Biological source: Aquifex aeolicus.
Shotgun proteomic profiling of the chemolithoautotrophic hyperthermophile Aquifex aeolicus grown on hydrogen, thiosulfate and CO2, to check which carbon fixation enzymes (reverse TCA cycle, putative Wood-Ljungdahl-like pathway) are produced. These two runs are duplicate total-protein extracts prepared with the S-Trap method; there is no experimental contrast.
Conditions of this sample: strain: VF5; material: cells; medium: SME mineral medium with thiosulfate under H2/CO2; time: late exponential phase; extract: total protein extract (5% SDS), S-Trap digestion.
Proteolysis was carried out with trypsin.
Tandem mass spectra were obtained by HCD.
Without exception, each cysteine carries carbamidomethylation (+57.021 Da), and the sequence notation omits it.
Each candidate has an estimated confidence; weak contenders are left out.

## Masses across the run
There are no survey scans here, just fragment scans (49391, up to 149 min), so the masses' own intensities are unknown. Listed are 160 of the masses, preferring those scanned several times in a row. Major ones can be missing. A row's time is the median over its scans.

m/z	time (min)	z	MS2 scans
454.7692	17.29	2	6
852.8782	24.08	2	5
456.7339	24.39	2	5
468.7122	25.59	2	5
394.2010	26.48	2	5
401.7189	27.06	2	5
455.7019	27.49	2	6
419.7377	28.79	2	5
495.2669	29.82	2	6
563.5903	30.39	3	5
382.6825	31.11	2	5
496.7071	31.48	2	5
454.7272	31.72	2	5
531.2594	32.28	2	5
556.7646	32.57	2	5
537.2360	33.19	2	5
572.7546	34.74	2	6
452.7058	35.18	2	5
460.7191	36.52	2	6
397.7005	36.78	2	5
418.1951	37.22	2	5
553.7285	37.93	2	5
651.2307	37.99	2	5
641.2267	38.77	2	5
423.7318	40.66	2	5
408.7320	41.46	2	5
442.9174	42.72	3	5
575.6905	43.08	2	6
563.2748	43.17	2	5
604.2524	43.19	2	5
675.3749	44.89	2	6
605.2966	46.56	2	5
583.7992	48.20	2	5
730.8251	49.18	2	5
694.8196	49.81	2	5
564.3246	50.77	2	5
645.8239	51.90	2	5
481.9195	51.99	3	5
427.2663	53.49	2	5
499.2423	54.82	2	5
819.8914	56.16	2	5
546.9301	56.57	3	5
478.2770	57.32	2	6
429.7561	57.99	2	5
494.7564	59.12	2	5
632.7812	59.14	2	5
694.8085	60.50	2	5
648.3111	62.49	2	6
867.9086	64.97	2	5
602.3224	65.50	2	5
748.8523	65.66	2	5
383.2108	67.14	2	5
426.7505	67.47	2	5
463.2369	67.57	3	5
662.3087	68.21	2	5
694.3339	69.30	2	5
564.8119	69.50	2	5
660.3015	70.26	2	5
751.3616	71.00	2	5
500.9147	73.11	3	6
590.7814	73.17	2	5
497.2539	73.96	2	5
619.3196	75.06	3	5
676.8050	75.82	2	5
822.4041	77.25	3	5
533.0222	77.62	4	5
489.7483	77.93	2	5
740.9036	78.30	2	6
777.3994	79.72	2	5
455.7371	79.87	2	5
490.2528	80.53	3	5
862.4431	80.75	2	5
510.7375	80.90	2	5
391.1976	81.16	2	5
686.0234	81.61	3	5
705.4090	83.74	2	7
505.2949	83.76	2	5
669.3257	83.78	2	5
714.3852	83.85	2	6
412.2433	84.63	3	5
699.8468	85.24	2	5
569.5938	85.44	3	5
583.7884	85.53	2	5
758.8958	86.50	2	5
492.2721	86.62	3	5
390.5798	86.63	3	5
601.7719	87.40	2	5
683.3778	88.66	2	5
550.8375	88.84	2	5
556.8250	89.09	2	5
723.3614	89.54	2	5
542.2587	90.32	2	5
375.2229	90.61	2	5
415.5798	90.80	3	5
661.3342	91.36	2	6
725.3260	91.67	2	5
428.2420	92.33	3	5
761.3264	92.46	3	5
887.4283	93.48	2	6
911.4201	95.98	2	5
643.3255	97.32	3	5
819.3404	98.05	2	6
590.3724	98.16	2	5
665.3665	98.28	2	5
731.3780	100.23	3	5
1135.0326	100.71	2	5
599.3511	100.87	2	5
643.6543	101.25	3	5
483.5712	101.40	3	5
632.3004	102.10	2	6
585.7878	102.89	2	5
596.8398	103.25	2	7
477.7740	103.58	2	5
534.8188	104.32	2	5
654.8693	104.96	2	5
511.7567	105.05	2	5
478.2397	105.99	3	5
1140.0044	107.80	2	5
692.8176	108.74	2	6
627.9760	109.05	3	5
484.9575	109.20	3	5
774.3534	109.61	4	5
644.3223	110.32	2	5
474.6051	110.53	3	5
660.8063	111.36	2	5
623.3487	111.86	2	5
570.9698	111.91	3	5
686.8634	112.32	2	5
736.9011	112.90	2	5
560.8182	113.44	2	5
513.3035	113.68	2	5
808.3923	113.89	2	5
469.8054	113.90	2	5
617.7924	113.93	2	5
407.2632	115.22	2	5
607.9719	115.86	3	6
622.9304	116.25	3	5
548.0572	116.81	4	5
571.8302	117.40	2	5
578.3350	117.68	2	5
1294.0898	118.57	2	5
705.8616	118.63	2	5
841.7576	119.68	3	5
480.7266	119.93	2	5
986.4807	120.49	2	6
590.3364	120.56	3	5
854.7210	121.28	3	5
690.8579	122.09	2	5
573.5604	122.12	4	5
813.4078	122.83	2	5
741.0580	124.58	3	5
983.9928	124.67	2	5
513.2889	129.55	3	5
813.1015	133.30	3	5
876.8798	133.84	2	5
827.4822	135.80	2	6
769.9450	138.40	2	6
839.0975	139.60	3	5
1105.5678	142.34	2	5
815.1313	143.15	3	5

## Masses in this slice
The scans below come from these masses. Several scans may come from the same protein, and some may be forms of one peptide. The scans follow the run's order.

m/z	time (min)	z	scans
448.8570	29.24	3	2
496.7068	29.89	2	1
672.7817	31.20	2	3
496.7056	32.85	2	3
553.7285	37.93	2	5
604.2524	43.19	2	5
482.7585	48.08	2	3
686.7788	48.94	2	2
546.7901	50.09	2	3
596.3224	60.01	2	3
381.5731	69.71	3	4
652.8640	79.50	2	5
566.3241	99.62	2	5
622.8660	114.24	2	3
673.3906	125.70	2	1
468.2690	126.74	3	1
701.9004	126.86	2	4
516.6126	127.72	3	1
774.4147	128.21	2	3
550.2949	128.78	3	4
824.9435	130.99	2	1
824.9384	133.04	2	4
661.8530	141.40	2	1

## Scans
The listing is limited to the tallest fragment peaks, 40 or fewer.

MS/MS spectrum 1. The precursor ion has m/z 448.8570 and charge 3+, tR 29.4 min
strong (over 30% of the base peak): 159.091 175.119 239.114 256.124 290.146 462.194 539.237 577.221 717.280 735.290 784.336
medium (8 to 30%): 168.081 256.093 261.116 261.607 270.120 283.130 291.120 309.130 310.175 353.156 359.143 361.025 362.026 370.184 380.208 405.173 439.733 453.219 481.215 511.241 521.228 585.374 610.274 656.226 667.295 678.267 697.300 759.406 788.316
Peak identities: 175.119 is y1, 290.146 is y2, 405.173 is y3, 462.194 is y4, 577.221 is y5, 678.267 is y6, 735.290 is y7, 239.114 is b2, 353.156 is b3, 539.237 is b4, 270.120 is b4^2, 610.274 is b5, 667.295 is b6, 717.280 is y7-18, 359.143 is y7-18^2, 788.316 is y8-18, 521.228 is b4-18, 261.116 is b4-18^2, 261.607 is b4-17^2, 511.241 is a4, 159.091 is imm(W)
Shortlist:
  HTNWAGTDGDDR: 99%

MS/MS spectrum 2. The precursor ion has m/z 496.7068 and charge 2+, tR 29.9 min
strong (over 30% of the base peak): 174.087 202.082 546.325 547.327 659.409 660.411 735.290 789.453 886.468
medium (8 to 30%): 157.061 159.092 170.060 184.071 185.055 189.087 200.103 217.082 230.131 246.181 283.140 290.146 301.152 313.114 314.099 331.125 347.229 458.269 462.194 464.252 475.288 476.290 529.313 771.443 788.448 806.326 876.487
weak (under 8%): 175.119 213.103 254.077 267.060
Relative to scan 1, the neutral mass is about 352.15 Da lighter. Recurring here: scan 1's y1, y2, y4 and y7.
Peak identities: 175.119 is y1, 290.146 is y2, 462.194 is y4, 735.290 is y7, 806.326 is y8, 331.125 is y6-17^2, 230.131 is a2, 159.092 is imm(W)
Shortlist:
  WAGTDGDDR: 85%
  none of these: 15%

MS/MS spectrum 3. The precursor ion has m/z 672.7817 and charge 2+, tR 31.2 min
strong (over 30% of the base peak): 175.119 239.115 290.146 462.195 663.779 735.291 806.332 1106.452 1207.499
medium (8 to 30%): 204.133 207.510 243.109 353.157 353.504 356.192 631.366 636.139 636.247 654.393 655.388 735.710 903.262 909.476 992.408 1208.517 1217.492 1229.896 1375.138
Same neutral mass as scan 1, in a different charge state, but 2 min later. The peaks in common include scan 1's b2, b3, y1, y2, y4 and y7.
Peak identities: 175.119 is y1, 290.146 is y2, 462.195 is y4, 735.291 is y7, 806.332 is y8, 992.408 is y9, 1106.452 is y10, 1207.499 is y11, 239.115 is b2, 353.157 is b3, 663.779 is parent-18^2
Shortlist:
  HTNWAGTDGDDR: 99%

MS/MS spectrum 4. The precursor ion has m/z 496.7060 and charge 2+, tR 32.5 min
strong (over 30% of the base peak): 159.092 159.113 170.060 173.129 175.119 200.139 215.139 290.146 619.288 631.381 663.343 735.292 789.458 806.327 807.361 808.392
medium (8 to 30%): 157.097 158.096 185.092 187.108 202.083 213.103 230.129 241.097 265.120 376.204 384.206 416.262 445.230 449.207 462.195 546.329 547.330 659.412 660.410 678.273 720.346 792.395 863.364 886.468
The same precursor as scan 2, but 3 min later. Recurring here: scan 2's y1, y2, y4, y7 and y8.
Peak identities: 175.119 is y1, 290.146 is y2, 462.195 is y4, 678.273 is y6, 735.292 is y7, 806.327 is y8, 230.129 is a2, 159.092 is imm(W)
Shortlist:
  WAGTDGDDR: 99%

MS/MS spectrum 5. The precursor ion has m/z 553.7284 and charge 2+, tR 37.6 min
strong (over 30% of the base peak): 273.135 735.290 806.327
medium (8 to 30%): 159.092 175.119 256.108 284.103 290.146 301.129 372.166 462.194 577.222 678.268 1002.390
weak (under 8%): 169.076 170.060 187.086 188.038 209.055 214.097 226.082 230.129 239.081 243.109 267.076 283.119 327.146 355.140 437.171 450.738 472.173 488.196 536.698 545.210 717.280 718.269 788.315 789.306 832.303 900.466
Compared with scan 2, the neutral mass is about 114.04 Da heavier. The peaks in common include that scan's y1, y2, y4, y7 and y8.
Peak identities: 175.119 is y1, 290.146 is y2, 462.194 is y4, 577.222 is y5, 678.268 is y6, 735.290 is y7, 806.327 is y8, 301.129 is b2, 372.166 is b3, 717.280 is y7-18, 718.269 is y7-17, 788.315 is y8-18, 789.306 is y8-17, 488.196 is y9-17^2, 283.119 is b2-18, 284.103 is b2-17, 355.140 is b3-17, 273.135 is a2, 545.210 is parent-17^2, 159.092 is imm(W)
Shortlist:
  NWAGTDGDDR: 99%

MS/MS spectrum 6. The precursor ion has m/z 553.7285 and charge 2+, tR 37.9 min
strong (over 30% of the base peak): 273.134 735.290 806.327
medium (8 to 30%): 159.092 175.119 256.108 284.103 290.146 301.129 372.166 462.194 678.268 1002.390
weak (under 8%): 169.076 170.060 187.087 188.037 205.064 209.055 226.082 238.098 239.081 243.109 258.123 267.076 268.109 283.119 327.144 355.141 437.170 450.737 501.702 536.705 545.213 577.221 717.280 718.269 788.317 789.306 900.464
Same precursor as scan 5 and at about the same time. Shared peaks include that scan's b3, y1, y2, y4, y5, y6, y7 and y8.
Peak identities: 175.119 is y1, 290.146 is y2, 462.194 is y4, 577.221 is y5, 678.268 is y6, 735.290 is y7, 806.327 is y8, 301.129 is b2, 372.166 is b3, 717.280 is y7-18, 718.269 is y7-17, 788.317 is y8-18, 789.306 is y8-17, 283.119 is b2-18, 284.103 is b2-17, 355.141 is b3-17, 273.134 is a2, 545.213 is parent-17^2, 258.123 is int. WA, 159.092 is imm(W)
Shortlist:
  NWAGTDGDDR: 99%

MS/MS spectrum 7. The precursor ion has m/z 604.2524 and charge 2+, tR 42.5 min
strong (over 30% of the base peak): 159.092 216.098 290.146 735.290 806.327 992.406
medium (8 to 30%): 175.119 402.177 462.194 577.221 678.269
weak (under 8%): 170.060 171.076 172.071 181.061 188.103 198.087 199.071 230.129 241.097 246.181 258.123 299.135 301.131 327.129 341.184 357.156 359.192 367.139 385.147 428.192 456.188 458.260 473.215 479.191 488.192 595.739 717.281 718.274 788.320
Relative to scan 6, the neutral mass is about 101.05 Da heavier. Recurring here: scan 6's y1, y2, y4, y5, y6, y7 and y8. Moved by the same mass: scan 6's b2 to 402.177 (b3 here), b3 to 473.215 (b4 here).
Peak identities: 175.119 is y1, 290.146 is y2, 462.194 is y4, 577.221 is y5, 678.269 is y6, 735.290 is y7, 806.327 is y8, 992.406 is y9, 216.098 is b2, 402.177 is b3, 473.215 is b4, 717.281 is y7-18, 788.320 is y8-18, 488.192 is y9-17^2, 198.087 is b2-18, 199.071 is b2-17, 385.147 is b3-17, 456.188 is b4-17, 188.103 is a2, 595.739 is parent-17^2, 230.129 is int. WA-28, 258.123 is int. WA, 301.131 is int. NW, 159.092 is imm(W)
Shortlist:
  TNWAGTDGDDR: 99%

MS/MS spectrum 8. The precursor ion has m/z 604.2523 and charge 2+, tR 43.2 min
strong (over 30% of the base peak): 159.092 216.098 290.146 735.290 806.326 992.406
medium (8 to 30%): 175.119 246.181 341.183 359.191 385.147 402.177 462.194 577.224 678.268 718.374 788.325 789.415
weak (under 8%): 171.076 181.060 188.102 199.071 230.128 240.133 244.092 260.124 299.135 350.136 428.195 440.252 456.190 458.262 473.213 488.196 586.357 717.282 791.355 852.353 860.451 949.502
The same precursor as scan 7. Shared peaks include scan 7's y1, y2, y4, y5, y6, y7, y8 and y9.
Peak identities: 175.119 is y1, 290.146 is y2, 462.194 is y4, 577.224 is y5, 678.268 is y6, 735.290 is y7, 806.326 is y8, 992.406 is y9, 216.098 is b2, 402.177 is b3, 473.213 is b4, 717.282 is y7-18, 488.196 is y9-17^2, 199.071 is b2-17, 385.147 is b3-17, 456.190 is b4-17, 188.102 is a2, 159.092 is imm(W)
Shortlist:
  TNWAGTDGDDR: 99%

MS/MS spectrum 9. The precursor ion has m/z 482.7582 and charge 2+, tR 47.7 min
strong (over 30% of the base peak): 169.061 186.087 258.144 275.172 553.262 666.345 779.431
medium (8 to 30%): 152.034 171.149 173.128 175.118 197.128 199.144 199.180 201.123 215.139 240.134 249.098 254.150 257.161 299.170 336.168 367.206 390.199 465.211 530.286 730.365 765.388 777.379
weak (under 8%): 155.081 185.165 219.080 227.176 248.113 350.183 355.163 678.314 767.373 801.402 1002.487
Peak identities: 275.172 is y2, 390.199 is y3, 553.262 is y4, 666.345 is y5, 779.431 is y6, 186.087 is b2, 299.170 is b3, 257.161 is y2-18, 258.144 is y2-17, 169.061 is b2-17, 199.180 is int. LL-28, 227.176 is int. LL
Shortlist:
  GQLLYDQK: 99%

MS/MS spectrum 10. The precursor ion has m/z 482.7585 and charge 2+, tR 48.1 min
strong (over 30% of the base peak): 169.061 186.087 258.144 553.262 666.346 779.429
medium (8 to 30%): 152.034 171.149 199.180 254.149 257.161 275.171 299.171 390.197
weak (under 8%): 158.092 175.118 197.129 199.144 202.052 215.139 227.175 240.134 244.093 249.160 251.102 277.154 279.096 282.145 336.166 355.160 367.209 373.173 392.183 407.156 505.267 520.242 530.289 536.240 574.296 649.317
Same precursor as scan 9 and at about the same time. The peaks in common include that scan's b2, b3, y2, y3, y4, y5 and y6.
Peak identities: 275.171 is y2, 390.197 is y3, 553.262 is y4, 666.346 is y5, 779.429 is y6, 186.087 is b2, 299.171 is b3, 257.161 is y2-18, 258.144 is y2-17, 373.173 is y3-17, 536.240 is y4-17, 649.317 is y5-17, 169.061 is b2-17, 282.145 is b3-17, 158.092 is a2, 199.180 is int. LL-28, 227.175 is int. LL, 244.093 is int. DQ, 249.160 is int. LY-28, 251.102 is int. YD-28, 277.154 is int. LY, 279.096 is int. YD, 392.183 is int. LYD, 407.156 is int. YDQ, 505.267 is int. LLYD, 520.242 is int. LYDQ
Shortlist:
  GQLLYDQK: 99%

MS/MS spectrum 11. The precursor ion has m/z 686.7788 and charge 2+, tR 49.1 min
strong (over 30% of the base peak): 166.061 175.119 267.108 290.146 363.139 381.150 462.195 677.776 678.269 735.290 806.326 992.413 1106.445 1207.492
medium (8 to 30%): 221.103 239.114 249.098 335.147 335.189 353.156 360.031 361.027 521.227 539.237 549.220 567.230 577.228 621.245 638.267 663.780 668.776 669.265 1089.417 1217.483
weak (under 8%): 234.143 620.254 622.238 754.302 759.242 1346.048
Relative to scan 1, the neutral mass is about 27.99 Da heavier. The peaks in common include that scan's y1, y2, y4, y5, y6 and y7. Shifted by that mass: scan 1's b2 to 267.108, b3 to 381.150, b4 to 567.230, b5 to 638.267.
Peak identities: 175.119 is y1, 290.146 is y2, 462.195 is y4, 577.228 is y5, 678.269 is y6, 735.290 is y7, 806.326 is y8, 992.413 is y9, 1106.445 is y10, 1207.492 is y11, 166.061 is b1, 267.108 is b2, 381.150 is b3, 567.230 is b4, 638.267 is b5, 1089.417 is y10-17, 249.098 is b2-18, 363.139 is b3-18, 549.220 is b4-18, 620.254 is b5-18, 621.245 is b5-17, 239.114 is a2, 353.156 is a3, 539.237 is a4, 677.776 is parent-18^2
Shortlist:
  [+27.9949]-HTNWAGTDGDDR: 90%

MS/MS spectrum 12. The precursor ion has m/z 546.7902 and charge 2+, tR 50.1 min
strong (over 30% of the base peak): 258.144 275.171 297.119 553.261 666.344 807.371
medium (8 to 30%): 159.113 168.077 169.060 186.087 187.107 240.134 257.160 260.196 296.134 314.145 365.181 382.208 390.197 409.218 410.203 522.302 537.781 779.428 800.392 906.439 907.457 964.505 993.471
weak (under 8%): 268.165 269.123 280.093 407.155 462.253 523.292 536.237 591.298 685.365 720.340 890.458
Relative to scan 10, this peptide measures about 128.06 Da heavier. The peaks in common include scan 10's y2, y3, y4, y5 and y6. Moved by the same mass: that scan's b2 to 314.145 (b3 here).
Peak identities: 275.171 is y2, 390.197 is y3, 553.261 is y4, 666.344 is y5, 779.428 is y6, 964.505 is y8, 186.087 is b2, 314.145 is b3, 257.160 is y2-18, 258.144 is y2-17, 536.237 is y4-17, 890.458 is y7-17, 168.077 is b2-18, 169.060 is b2-17, 296.134 is b3-18, 297.119 is b3-17, 409.218 is b4-18, 410.203 is b4-17, 522.302 is b5-18, 523.292 is b5-17, 685.365 is b6-18, 800.392 is b7-18, 537.781 is parent-18^2, 407.155 is int. YDQ
Shortlist:
  QGQLLYDQK: 99%

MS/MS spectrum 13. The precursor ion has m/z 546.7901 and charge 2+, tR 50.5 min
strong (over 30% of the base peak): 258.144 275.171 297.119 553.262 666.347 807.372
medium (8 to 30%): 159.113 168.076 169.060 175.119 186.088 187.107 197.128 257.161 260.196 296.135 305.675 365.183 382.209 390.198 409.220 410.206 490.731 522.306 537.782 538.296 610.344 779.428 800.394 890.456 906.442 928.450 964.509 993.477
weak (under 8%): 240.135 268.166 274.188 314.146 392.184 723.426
The same precursor as scan 12 and at about the same time. The peaks in common include that scan's b2, b3, y2, y3, y4, y5, y6 and y8.
Peak identities: 275.171 is y2, 390.198 is y3, 553.262 is y4, 666.347 is y5, 779.428 is y6, 964.509 is y8, 186.088 is b2, 314.146 is b3, 257.161 is y2-18, 258.144 is y2-17, 890.456 is y7-17, 168.076 is b2-18, 169.060 is b2-17, 296.135 is b3-18, 297.119 is b3-17, 409.220 is b4-18, 410.206 is b4-17, 522.306 is b5-18, 800.394 is b7-18, 928.450 is b8-18, 537.782 is parent-18^2, 392.184 is int. LYD
Shortlist:
  QGQLLYDQK: 99%

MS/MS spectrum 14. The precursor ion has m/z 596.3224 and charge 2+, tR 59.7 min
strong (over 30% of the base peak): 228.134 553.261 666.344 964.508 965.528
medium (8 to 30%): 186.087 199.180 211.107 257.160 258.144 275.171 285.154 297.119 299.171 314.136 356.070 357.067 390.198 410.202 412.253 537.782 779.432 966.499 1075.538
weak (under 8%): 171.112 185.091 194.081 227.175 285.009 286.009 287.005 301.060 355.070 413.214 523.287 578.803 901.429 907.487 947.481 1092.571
Relative to scan 12, the neutral mass is about 99.06 Da heavier. Recurring here: scan 12's y2, y3, y4, y5, y6 and y8. Shifted by that mass: scan 12's b2 to 285.154 (b3 here), b3 to 413.214 (b4 here).
Peak identities: 275.171 is y2, 390.198 is y3, 553.261 is y4, 666.344 is y5, 779.432 is y6, 907.487 is y7, 964.508 is y8, 1092.571 is y9, 228.134 is b2, 285.154 is b3, 413.214 is b4, 258.144 is y2-17, 947.481 is y8-17, 1075.538 is y9-17, 537.782 is y9-18^2, 211.107 is b2-17, 257.160 is a3, 186.087 is int. QG, 199.180 is int. LL-28, 227.175 is int. LL, 299.171 is int. GQL, 412.253 is int. GQLL
Shortlist:
  VQGQLLYDQK: 99%

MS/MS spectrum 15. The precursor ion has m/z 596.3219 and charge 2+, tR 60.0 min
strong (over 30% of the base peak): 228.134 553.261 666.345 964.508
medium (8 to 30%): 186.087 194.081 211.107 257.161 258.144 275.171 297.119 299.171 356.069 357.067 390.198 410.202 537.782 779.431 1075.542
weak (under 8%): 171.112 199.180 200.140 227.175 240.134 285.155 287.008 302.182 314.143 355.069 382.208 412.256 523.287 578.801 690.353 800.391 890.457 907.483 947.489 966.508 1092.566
The same precursor as scan 14 and at about the same time. Recurring here: that scan's y2, y3, y4, y5, y6, y7, y8 and y9.
Peak identities: 275.171 is y2, 390.198 is y3, 553.261 is y4, 666.345 is y5, 779.431 is y6, 907.483 is y7, 964.508 is y8, 1092.566 is y9, 228.134 is b2, 285.155 is b3, 258.144 is y2-17, 890.457 is y7-17, 947.489 is y8-17, 1075.542 is y9-17, 537.782 is y9-18^2, 211.107 is b2-17, 200.140 is a2, 257.161 is a3, 186.087 is int. QG, 199.180 is int. LL-28, 227.175 is int. LL, 299.171 is int. GQL, 314.143 is int. QGQ, 412.256 is int. GQLL
Shortlist:
  VQGQLLYDQK: 99%

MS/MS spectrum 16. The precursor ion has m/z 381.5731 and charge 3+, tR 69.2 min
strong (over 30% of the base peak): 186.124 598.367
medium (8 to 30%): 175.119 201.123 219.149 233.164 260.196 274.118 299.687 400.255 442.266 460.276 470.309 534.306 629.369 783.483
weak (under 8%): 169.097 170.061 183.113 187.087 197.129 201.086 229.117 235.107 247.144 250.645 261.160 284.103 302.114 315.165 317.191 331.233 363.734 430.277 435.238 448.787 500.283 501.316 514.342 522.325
Peak identities: 175.119 is y1, 317.191 is y3, 430.277 is y4, 501.316 is y5, 598.367 is y6, 299.687 is y6^2, 363.734 is y7^2, 783.483 is y8, 448.787 is y9^2, 522.325 is y10^2, 247.144 is b2, 219.149 is a2, 169.097 is int. PA, 186.124 is int. GK, 233.164 is int. FL-28, 261.160 is int. FL
Shortlist:
  VFLGKPALAAR: 99%

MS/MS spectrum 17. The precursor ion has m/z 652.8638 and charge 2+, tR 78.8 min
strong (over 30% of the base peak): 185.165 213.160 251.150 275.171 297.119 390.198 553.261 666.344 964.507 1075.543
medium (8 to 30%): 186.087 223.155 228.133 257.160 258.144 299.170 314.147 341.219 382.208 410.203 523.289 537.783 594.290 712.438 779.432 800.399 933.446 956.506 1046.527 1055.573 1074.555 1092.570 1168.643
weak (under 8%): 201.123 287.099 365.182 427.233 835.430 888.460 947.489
Against scan 14, this peptide measures about 113.08 Da heavier. The peaks in common include that scan's y2, y3, y4, y5, y6, y8 and y9. Shifted by that mass: that scan's b2 to 341.219 (b3 here).
Peak identities: 275.171 is y2, 390.198 is y3, 553.261 is y4, 666.344 is y5, 779.432 is y6, 964.507 is y8, 1092.570 is y9, 213.160 is b2, 341.219 is b3, 257.160 is y2-18, 258.144 is y2-17, 947.489 is y8-17, 1074.555 is y9-18, 1075.543 is y9-17, 537.783 is y9-18^2, 185.165 is a2, 186.087 is int. QG, 228.133 is int. VQ, 299.170 is int. GQL, 314.147 is int. QGQ, 427.233 is int. QGQL
Shortlist:
  LVQGQLLYDQK: 99%

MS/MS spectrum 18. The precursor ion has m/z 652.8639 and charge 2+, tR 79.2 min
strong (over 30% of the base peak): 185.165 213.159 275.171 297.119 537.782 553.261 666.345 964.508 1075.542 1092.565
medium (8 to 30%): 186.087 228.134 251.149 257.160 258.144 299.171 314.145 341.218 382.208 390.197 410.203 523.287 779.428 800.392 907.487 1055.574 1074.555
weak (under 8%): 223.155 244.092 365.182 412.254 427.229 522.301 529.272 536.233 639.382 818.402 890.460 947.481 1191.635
Same precursor as scan 17 and at about the same time. Shared peaks include scan 17's b3, y2, y3, y4, y5, y6, y8 and y9.
Peak identities: 275.171 is y2, 390.197 is y3, 553.261 is y4, 666.345 is y5, 779.428 is y6, 907.487 is y7, 964.508 is y8, 1092.565 is y9, 1191.635 is y10, 213.159 is b2, 341.218 is b3, 639.382 is b6, 257.160 is y2-18, 258.144 is y2-17, 536.233 is y4-17, 890.460 is y7-17, 947.481 is y8-17, 1074.555 is y9-18, 1075.542 is y9-17, 537.782 is y9-18^2, 185.165 is a2, 186.087 is int. QG, 228.134 is int. VQ, 244.092 is int. DQ, 299.171 is int. GQL, 314.145 is int. QGQ, 412.254 is int. GQLL, 427.229 is int. QGQL
Shortlist:
  LVQGQLLYDQK: 99%

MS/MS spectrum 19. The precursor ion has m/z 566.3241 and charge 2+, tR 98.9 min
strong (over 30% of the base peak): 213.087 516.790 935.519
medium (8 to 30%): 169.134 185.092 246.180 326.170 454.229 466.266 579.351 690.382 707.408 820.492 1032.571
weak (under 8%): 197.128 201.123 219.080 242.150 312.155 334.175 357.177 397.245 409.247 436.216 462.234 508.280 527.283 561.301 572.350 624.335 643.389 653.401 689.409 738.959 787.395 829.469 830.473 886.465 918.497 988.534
Peak identities: 246.180 is y2, 409.247 is y3, 466.266 is y4, 579.351 is y5, 707.408 is y6, 820.492 is y7, 935.519 is y8, 1032.571 is y9, 516.790 is y9^2, 197.128 is b2, 312.155 is b3, 886.465 is b8, 690.382 is y6-17, 918.497 is y8-17, 508.280 is y9-17^2, 169.134 is a2, 185.092 is int. PD-28, 213.087 is int. PD, 242.150 is int. IQ, 326.170 is int. PDI, 334.175 is int. IGY, 357.177 is int. DIQ, 454.229 is int. PDIQ, 462.234 is int. QIGY, 624.335 is int. PDIQIG
Shortlist:
  VPDIQIGYVK: 99%

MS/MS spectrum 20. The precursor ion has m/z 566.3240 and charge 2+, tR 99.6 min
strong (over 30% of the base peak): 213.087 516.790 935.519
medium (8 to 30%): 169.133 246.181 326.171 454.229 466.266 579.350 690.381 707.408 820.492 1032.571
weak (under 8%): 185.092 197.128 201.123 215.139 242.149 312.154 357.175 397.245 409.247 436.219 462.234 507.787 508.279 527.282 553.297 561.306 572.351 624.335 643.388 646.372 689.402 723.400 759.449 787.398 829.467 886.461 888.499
Same precursor as scan 19. The peaks in common include that scan's y3, y4, y5, y6, y7, y8, y9 and y9^2.
Peak identities: 246.181 is y2, 409.247 is y3, 466.266 is y4, 579.350 is y5, 707.408 is y6, 820.492 is y7, 935.519 is y8, 1032.571 is y9, 516.790 is y9^2, 197.128 is b2, 312.154 is b3, 553.297 is b5, 723.400 is b7, 886.461 is b8, 690.381 is y6-17, 507.787 is y9-18^2, 508.279 is y9-17^2, 169.133 is a2, 185.092 is int. PD-28, 213.087 is int. PD, 242.149 is int. IQ, 326.171 is int. PDI, 357.175 is int. DIQ, 454.229 is int. PDIQ, 462.234 is int. QIGY, 624.335 is int. PDIQIG
Shortlist:
  VPDIQIGYVK: 99%

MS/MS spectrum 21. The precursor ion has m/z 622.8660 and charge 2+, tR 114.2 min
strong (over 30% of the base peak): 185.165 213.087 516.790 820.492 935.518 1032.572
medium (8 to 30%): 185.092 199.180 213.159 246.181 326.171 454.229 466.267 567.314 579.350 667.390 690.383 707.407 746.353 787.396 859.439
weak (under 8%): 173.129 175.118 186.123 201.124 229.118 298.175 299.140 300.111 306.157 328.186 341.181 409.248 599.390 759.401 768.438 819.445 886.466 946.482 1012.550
Compared with scan 19, this peptide measures about 113.08 Da heavier. The peaks in common include that scan's y3, y4, y5, y6, y7, y8, y9 and y9^2.
Peak identities: 246.181 is y2, 409.248 is y3, 466.267 is y4, 579.350 is y5, 707.407 is y6, 820.492 is y7, 935.518 is y8, 1032.572 is y9, 516.790 is y9^2, 213.159 is b2, 690.383 is y6-17, 185.165 is a2, 185.092 is int. PD-28, 201.124 is int. DI-28, 213.087 is int. PD, 229.118 is int. DI, 326.171 is int. PDI, 454.229 is int. PDIQ, 567.314 is int. PDIQI
Shortlist:
  IVPDIQIGYVK: 99%

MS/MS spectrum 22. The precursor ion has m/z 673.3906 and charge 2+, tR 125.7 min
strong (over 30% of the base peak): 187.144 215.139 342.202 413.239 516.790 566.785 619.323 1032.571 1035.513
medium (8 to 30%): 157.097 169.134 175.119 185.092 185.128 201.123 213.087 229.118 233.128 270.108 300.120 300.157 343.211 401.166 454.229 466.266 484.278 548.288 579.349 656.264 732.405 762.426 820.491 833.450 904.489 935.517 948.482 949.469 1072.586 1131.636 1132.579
Relative to scan 21, this peptide measures about 101.05 Da heavier. The peaks in common include scan 21's y4, y5, y7, y8, y9 and y9^2.
Peak identities: 466.266 is y4, 579.349 is y5, 820.491 is y7, 935.517 is y8, 1032.571 is y9, 516.790 is y9^2, 1131.636 is y10, 215.139 is b2, 187.144 is a2, 185.092 is int. PD-28, 201.123 is int. DI-28, 213.087 is int. PD, 229.118 is int. DI, 454.229 is int. PDIQ
Shortlist:
  TIVPDIQIGYVK: 99%

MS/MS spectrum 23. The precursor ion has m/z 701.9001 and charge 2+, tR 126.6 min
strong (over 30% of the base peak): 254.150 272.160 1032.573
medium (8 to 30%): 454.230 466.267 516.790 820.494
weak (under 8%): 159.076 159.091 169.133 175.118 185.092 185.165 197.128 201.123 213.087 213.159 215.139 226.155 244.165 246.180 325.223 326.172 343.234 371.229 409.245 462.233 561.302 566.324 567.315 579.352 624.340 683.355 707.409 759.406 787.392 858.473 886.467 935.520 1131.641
Compared with scan 22, this peptide measures about 57.02 Da heavier. Shared peaks include scan 22's y4, y5, y7, y8, y9, y9^2 and y10. Moved by the same mass: that scan's b2 to 272.160 (b3 here).
Peak identities: 246.180 is y2, 409.245 is y3, 466.267 is y4, 579.352 is y5, 707.409 is y6, 820.494 is y7, 935.520 is y8, 1032.573 is y9, 516.790 is y9^2, 1131.641 is y10, 566.324 is y10^2, 159.076 is b2, 272.160 is b3, 371.229 is b4, 254.150 is b3-18, 244.165 is a3, 343.234 is a4, 169.133 is int. VP-28, 185.092 is int. PD-28, 185.165 is int. IV-28, 197.128 is int. VP, 213.087 is int. PD, 213.159 is int. IV, 215.139 is int. TI, 326.172 is int. PDI, 454.230 is int. PDIQ, 462.233 is int. QIGY, 567.315 is int. PDIQI, 624.340 is int. PDIQIG
Shortlist:
  GTIVPDIQIGYVK: 99%

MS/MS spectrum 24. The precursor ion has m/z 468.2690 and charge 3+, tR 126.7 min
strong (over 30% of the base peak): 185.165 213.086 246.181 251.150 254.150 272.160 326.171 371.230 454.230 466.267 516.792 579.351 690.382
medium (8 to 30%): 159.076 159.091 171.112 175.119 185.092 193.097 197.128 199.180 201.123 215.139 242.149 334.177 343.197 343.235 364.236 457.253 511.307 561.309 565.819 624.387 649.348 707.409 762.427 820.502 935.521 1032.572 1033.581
The same neutral mass as scan 23, in a different charge state and at about the same time. Shared peaks include scan 23's y2, y4, y5, y6, y7, y8, y9 and y9^2.
Peak identities: 246.181 is y2, 466.267 is y4, 579.351 is y5, 707.409 is y6, 820.502 is y7, 935.521 is y8, 1032.572 is y9, 516.792 is y9^2, 159.076 is b2, 272.160 is b3, 371.230 is b4, 690.382 is y6-17, 254.150 is b3-18, 343.235 is a4, 171.112 is int. IG, 185.092 is int. PD-28, 197.128 is int. VP, 213.086 is int. PD, 215.139 is int. TI, 242.149 is int. IQ, 326.171 is int. PDI, 334.177 is int. IGY, 454.230 is int. PDIQ, 1033.581 is y9+i
Shortlist:
  GTIVPDIQIGYVK: 99%

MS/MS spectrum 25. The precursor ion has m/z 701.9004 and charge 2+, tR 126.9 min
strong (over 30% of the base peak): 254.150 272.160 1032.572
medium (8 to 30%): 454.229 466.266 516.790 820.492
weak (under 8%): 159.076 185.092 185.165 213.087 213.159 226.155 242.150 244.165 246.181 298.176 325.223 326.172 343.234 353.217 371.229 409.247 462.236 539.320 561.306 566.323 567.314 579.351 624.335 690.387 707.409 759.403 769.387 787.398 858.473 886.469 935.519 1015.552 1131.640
Same precursor as scan 23 and at about the same time. The peaks in common include that scan's y5, y6, y7, y8, y9, y9^2, y10 and y10^2.
Peak identities: 246.181 is y2, 409.247 is y3, 466.266 is y4, 579.351 is y5, 707.409 is y6, 820.492 is y7, 935.519 is y8, 1032.572 is y9, 516.790 is y9^2, 1131.640 is y10, 566.323 is y10^2, 159.076 is b2, 272.160 is b3, 371.229 is b4, 690.387 is y6-17, 1015.552 is y9-17, 254.150 is b3-18, 353.217 is b4-18, 244.165 is a3, 343.234 is a4, 185.092 is int. PD-28, 185.165 is int. IV-28, 213.087 is int. PD, 213.159 is int. IV, 242.150 is int. IQ, 326.172 is int. PDI, 454.229 is int. PDIQ, 462.236 is int. QIGY, 567.314 is int. PDIQI, 624.335 is int. PDIQIG
Shortlist:
  GTIVPDIQIGYVK: 99%

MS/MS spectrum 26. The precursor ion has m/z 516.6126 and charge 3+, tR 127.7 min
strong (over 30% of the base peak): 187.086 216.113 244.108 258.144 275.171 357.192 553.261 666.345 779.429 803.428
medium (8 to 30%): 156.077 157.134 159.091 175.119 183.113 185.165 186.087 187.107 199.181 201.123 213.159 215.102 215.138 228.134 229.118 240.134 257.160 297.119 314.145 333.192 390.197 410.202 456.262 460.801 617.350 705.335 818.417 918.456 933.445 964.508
Relative to scan 18, the neutral mass is about 243.10 Da heavier. Recurring here: scan 18's y2, y3, y4, y5, y6 and y8. Shifted by that mass: scan 18's b2 to 456.262 (b4 here).
Peak identities: 275.171 is y2, 390.197 is y3, 553.261 is y4, 666.345 is y5, 779.429 is y6, 964.508 is y8, 244.108 is b2, 357.192 is b3, 456.262 is b4, 257.160 is y2-18, 258.144 is y2-17, 216.113 is a2, 185.165 is int. LV-28, 186.087 is int. QG, 213.159 is int. LV, 228.134 is int. VQ, 314.145 is int. QGQ, 159.091 is imm(W)
Shortlist:
  GWLVQGQLLYDQK: 99%

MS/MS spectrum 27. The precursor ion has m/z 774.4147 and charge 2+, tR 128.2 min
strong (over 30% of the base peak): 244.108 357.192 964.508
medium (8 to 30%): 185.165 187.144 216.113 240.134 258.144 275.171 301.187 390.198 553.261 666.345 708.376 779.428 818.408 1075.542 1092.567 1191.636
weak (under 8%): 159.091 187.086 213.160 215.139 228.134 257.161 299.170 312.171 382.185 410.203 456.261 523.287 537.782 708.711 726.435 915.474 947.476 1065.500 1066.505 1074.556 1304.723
Same neutral mass as scan 26, at another charge and at about the same time. Shared peaks include that scan's b3, b4, y2, y3, y4, y5, y6 and y8.
Peak identities: 275.171 is y2, 390.198 is y3, 553.261 is y4, 666.345 is y5, 779.428 is y6, 964.508 is y8, 1092.567 is y9, 1191.636 is y10, 1304.723 is y11, 244.108 is b2, 357.192 is b3, 456.261 is b4, 257.161 is y2-18, 258.144 is y2-17, 947.476 is y8-17, 1074.556 is y9-18, 1075.542 is y9-17, 537.782 is y9-18^2, 216.113 is a2, 185.165 is int. LV-28, 213.160 is int. LV, 228.134 is int. VQ, 299.170 is int. GQL, 159.091 is imm(W)
Shortlist:
  GWLVQGQLLYDQK: 99%

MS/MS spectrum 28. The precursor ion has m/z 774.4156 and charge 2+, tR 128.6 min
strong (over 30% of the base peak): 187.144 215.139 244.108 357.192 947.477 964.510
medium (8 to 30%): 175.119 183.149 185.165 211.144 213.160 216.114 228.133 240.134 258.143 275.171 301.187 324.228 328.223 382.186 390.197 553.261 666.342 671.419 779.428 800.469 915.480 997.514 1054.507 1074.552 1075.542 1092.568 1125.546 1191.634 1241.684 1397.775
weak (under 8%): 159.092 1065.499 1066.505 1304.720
The same neutral mass as scan 26, at another charge. Recurring here: scan 26's b2, b3, y2, y3, y4, y5, y6 and y8.
Peak identities: 275.171 is y2, 390.197 is y3, 553.261 is y4, 666.342 is y5, 779.428 is y6, 964.510 is y8, 1092.568 is y9, 1191.634 is y10, 1304.720 is y11, 244.108 is b2, 357.192 is b3, 258.143 is y2-17, 947.477 is y8-17, 1074.552 is y9-18, 1075.542 is y9-17, 216.114 is a2, 185.165 is int. LV-28, 213.160 is int. LV, 228.133 is int. VQ, 159.092 is imm(W)
Shortlist:
  GWLVQGQLLYDQK: 99%

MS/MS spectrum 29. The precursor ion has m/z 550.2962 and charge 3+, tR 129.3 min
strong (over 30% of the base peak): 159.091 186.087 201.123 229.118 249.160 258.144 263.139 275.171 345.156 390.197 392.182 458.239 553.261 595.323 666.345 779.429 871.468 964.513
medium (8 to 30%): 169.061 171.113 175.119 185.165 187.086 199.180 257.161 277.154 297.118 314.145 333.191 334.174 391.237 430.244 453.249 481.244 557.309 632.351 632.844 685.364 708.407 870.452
Compared with scan 28, the neutral mass is about 101.05 Da heavier. Recurring here: scan 28's y2, y3, y4, y5, y6 and y8. Moved by the same mass: that scan's b2 to 345.156 (b3 here), b3 to 458.239 (b4 here).
Peak identities: 275.171 is y2, 390.197 is y3, 553.261 is y4, 666.345 is y5, 779.429 is y6, 964.513 is y8, 345.156 is b3, 458.239 is b4, 557.309 is b5, 685.364 is b6, 870.452 is b8, 257.161 is y2-18, 258.144 is y2-17, 187.086 is y3-17^2, 430.244 is a4, 186.087 is int. QG, 249.160 is int. LY-28, 277.154 is int. LY, 314.145 is int. QGQ, 392.182 is int. LYD, 159.091 is imm(W)
Shortlist:
  TGWLVQGQLLYDQK: 99%

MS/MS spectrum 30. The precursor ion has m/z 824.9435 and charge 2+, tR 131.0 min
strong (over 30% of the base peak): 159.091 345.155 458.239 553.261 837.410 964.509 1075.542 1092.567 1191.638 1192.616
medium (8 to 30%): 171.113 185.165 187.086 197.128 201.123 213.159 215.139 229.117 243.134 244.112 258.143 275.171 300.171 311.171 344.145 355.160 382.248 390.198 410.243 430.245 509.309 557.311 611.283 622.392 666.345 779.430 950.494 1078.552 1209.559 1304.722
Same neutral mass as scan 29, at another charge, but 2 min later. Shared peaks include scan 29's b4, b5, y2, y3, y4, y5, y6 and y8.
Peak identities: 275.171 is y2, 390.198 is y3, 553.261 is y4, 666.345 is y5, 779.430 is y6, 964.509 is y8, 1092.567 is y9, 1191.638 is y10, 1304.722 is y11, 345.155 is b3, 458.239 is b4, 557.311 is b5, 258.143 is y2-17, 1075.542 is y9-17, 430.245 is a4, 185.165 is int. LV-28, 213.159 is int. LV, 300.171 is int. WL, 159.091 is imm(W)
Shortlist:
  TGWLVQGQLLYDQK: 90%

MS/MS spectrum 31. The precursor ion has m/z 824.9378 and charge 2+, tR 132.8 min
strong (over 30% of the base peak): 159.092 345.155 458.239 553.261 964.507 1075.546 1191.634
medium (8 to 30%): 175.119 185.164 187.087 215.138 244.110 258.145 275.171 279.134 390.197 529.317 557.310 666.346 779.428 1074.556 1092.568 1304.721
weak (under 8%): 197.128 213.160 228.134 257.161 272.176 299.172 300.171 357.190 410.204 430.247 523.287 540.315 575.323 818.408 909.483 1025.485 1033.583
Same neutral mass as scan 29, at another charge, but 3 min later. Shared peaks include that scan's b4, b5, y2, y3, y4, y5, y6 and y8.
Peak identities: 275.171 is y2, 390.197 is y3, 553.261 is y4, 666.346 is y5, 779.428 is y6, 964.507 is y8, 1092.568 is y9, 1191.634 is y10, 1304.721 is y11, 345.155 is b3, 458.239 is b4, 557.310 is b5, 257.161 is y2-18, 258.145 is y2-17, 1074.556 is y9-18, 1075.546 is y9-17, 430.247 is a4, 529.317 is a5, 185.164 is int. LV-28, 213.160 is int. LV, 228.134 is int. VQ, 244.110 is int. GW, 272.176 is int. WL-28, 299.172 is int. GQL, 300.171 is int. WL, 357.190 is int. GWL, 159.092 is imm(W)
Shortlist:
  TGWLVQGQLLYDQK: 99%

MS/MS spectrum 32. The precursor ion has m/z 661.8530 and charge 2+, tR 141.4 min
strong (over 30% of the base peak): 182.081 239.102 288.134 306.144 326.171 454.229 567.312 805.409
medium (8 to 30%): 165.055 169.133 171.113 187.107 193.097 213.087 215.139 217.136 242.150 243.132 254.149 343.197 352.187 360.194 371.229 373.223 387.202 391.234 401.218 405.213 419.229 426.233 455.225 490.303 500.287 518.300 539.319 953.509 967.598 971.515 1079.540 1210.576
Peak identities: 182.081 is y1, 239.102 is y2, 352.187 is y3, 805.409 is y7, 306.144 is b3, 419.229 is b4, 518.300 is b5, 971.515 is b9, 288.134 is b3-18, 401.218 is b4-18, 500.287 is b5-18, 953.509 is b9-18, 391.234 is a4, 490.303 is a5, 326.171 is int. PDI, 371.229 is int. GTIV, 454.229 is int. PDIQ, 567.312 is int. PDIQI
Shortlist:
  FGTIVPDIQIGY: 99%

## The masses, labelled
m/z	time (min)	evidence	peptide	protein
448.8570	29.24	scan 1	HTNWAGTDGDDR	Porin (O67714)
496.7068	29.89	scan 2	WAGTDGDDR	Porin (O67714)
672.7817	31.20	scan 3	HTNWAGTDGDDR	Porin (O67714)
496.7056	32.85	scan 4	WAGTDGDDR	Porin (O67714)
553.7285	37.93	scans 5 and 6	NWAGTDGDDR	Porin (O67714)
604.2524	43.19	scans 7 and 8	TNWAGTDGDDR	Porin (O67714)
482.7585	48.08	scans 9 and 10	GQLLYDQK	Porin (O67714)
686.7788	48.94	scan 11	[+27.9949]-HTNWAGTDGDDR	Porin (O67714)
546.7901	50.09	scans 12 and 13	QGQLLYDQK	Porin (O67714)
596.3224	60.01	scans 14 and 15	VQGQLLYDQK	Porin (O67714)
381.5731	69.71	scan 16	VFLGKPALAAR	Porin (O67714)
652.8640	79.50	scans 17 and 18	LVQGQLLYDQK	Porin (O67714)
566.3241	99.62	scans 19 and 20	VPDIQIGYVK	Porin (O67714)
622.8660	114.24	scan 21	IVPDIQIGYVK	Porin (O67714)
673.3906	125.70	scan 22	TIVPDIQIGYVK	Porin (O67714)
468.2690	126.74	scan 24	GTIVPDIQIGYVK	Porin (O67714)
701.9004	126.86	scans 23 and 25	GTIVPDIQIGYVK	Porin (O67714)
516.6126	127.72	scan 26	GWLVQGQLLYDQK	Porin (O67714)
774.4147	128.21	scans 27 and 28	GWLVQGQLLYDQK	Porin (O67714)
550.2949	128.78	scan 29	TGWLVQGQLLYDQK	Porin (O67714)
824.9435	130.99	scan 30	TGWLVQGQLLYDQK	Porin (O67714)
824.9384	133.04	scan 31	TGWLVQGQLLYDQK	Porin (O67714)
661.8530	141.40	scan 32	FGTIVPDIQIGY	Porin (O67714)

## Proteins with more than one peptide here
- Scans 1, 2, 3, 4, 5, 6, 7, 8, 9, 10, 11, 12, 13, 14, 15, 16, 17, 18, 19, 20, 21, 22, 23, 24, 25, 26, 27, 28, 29, 30, 31 and 32: 16 peptides of Porin (aq_1862, O67714). These scans cover residues 270-320 of its 385 residues.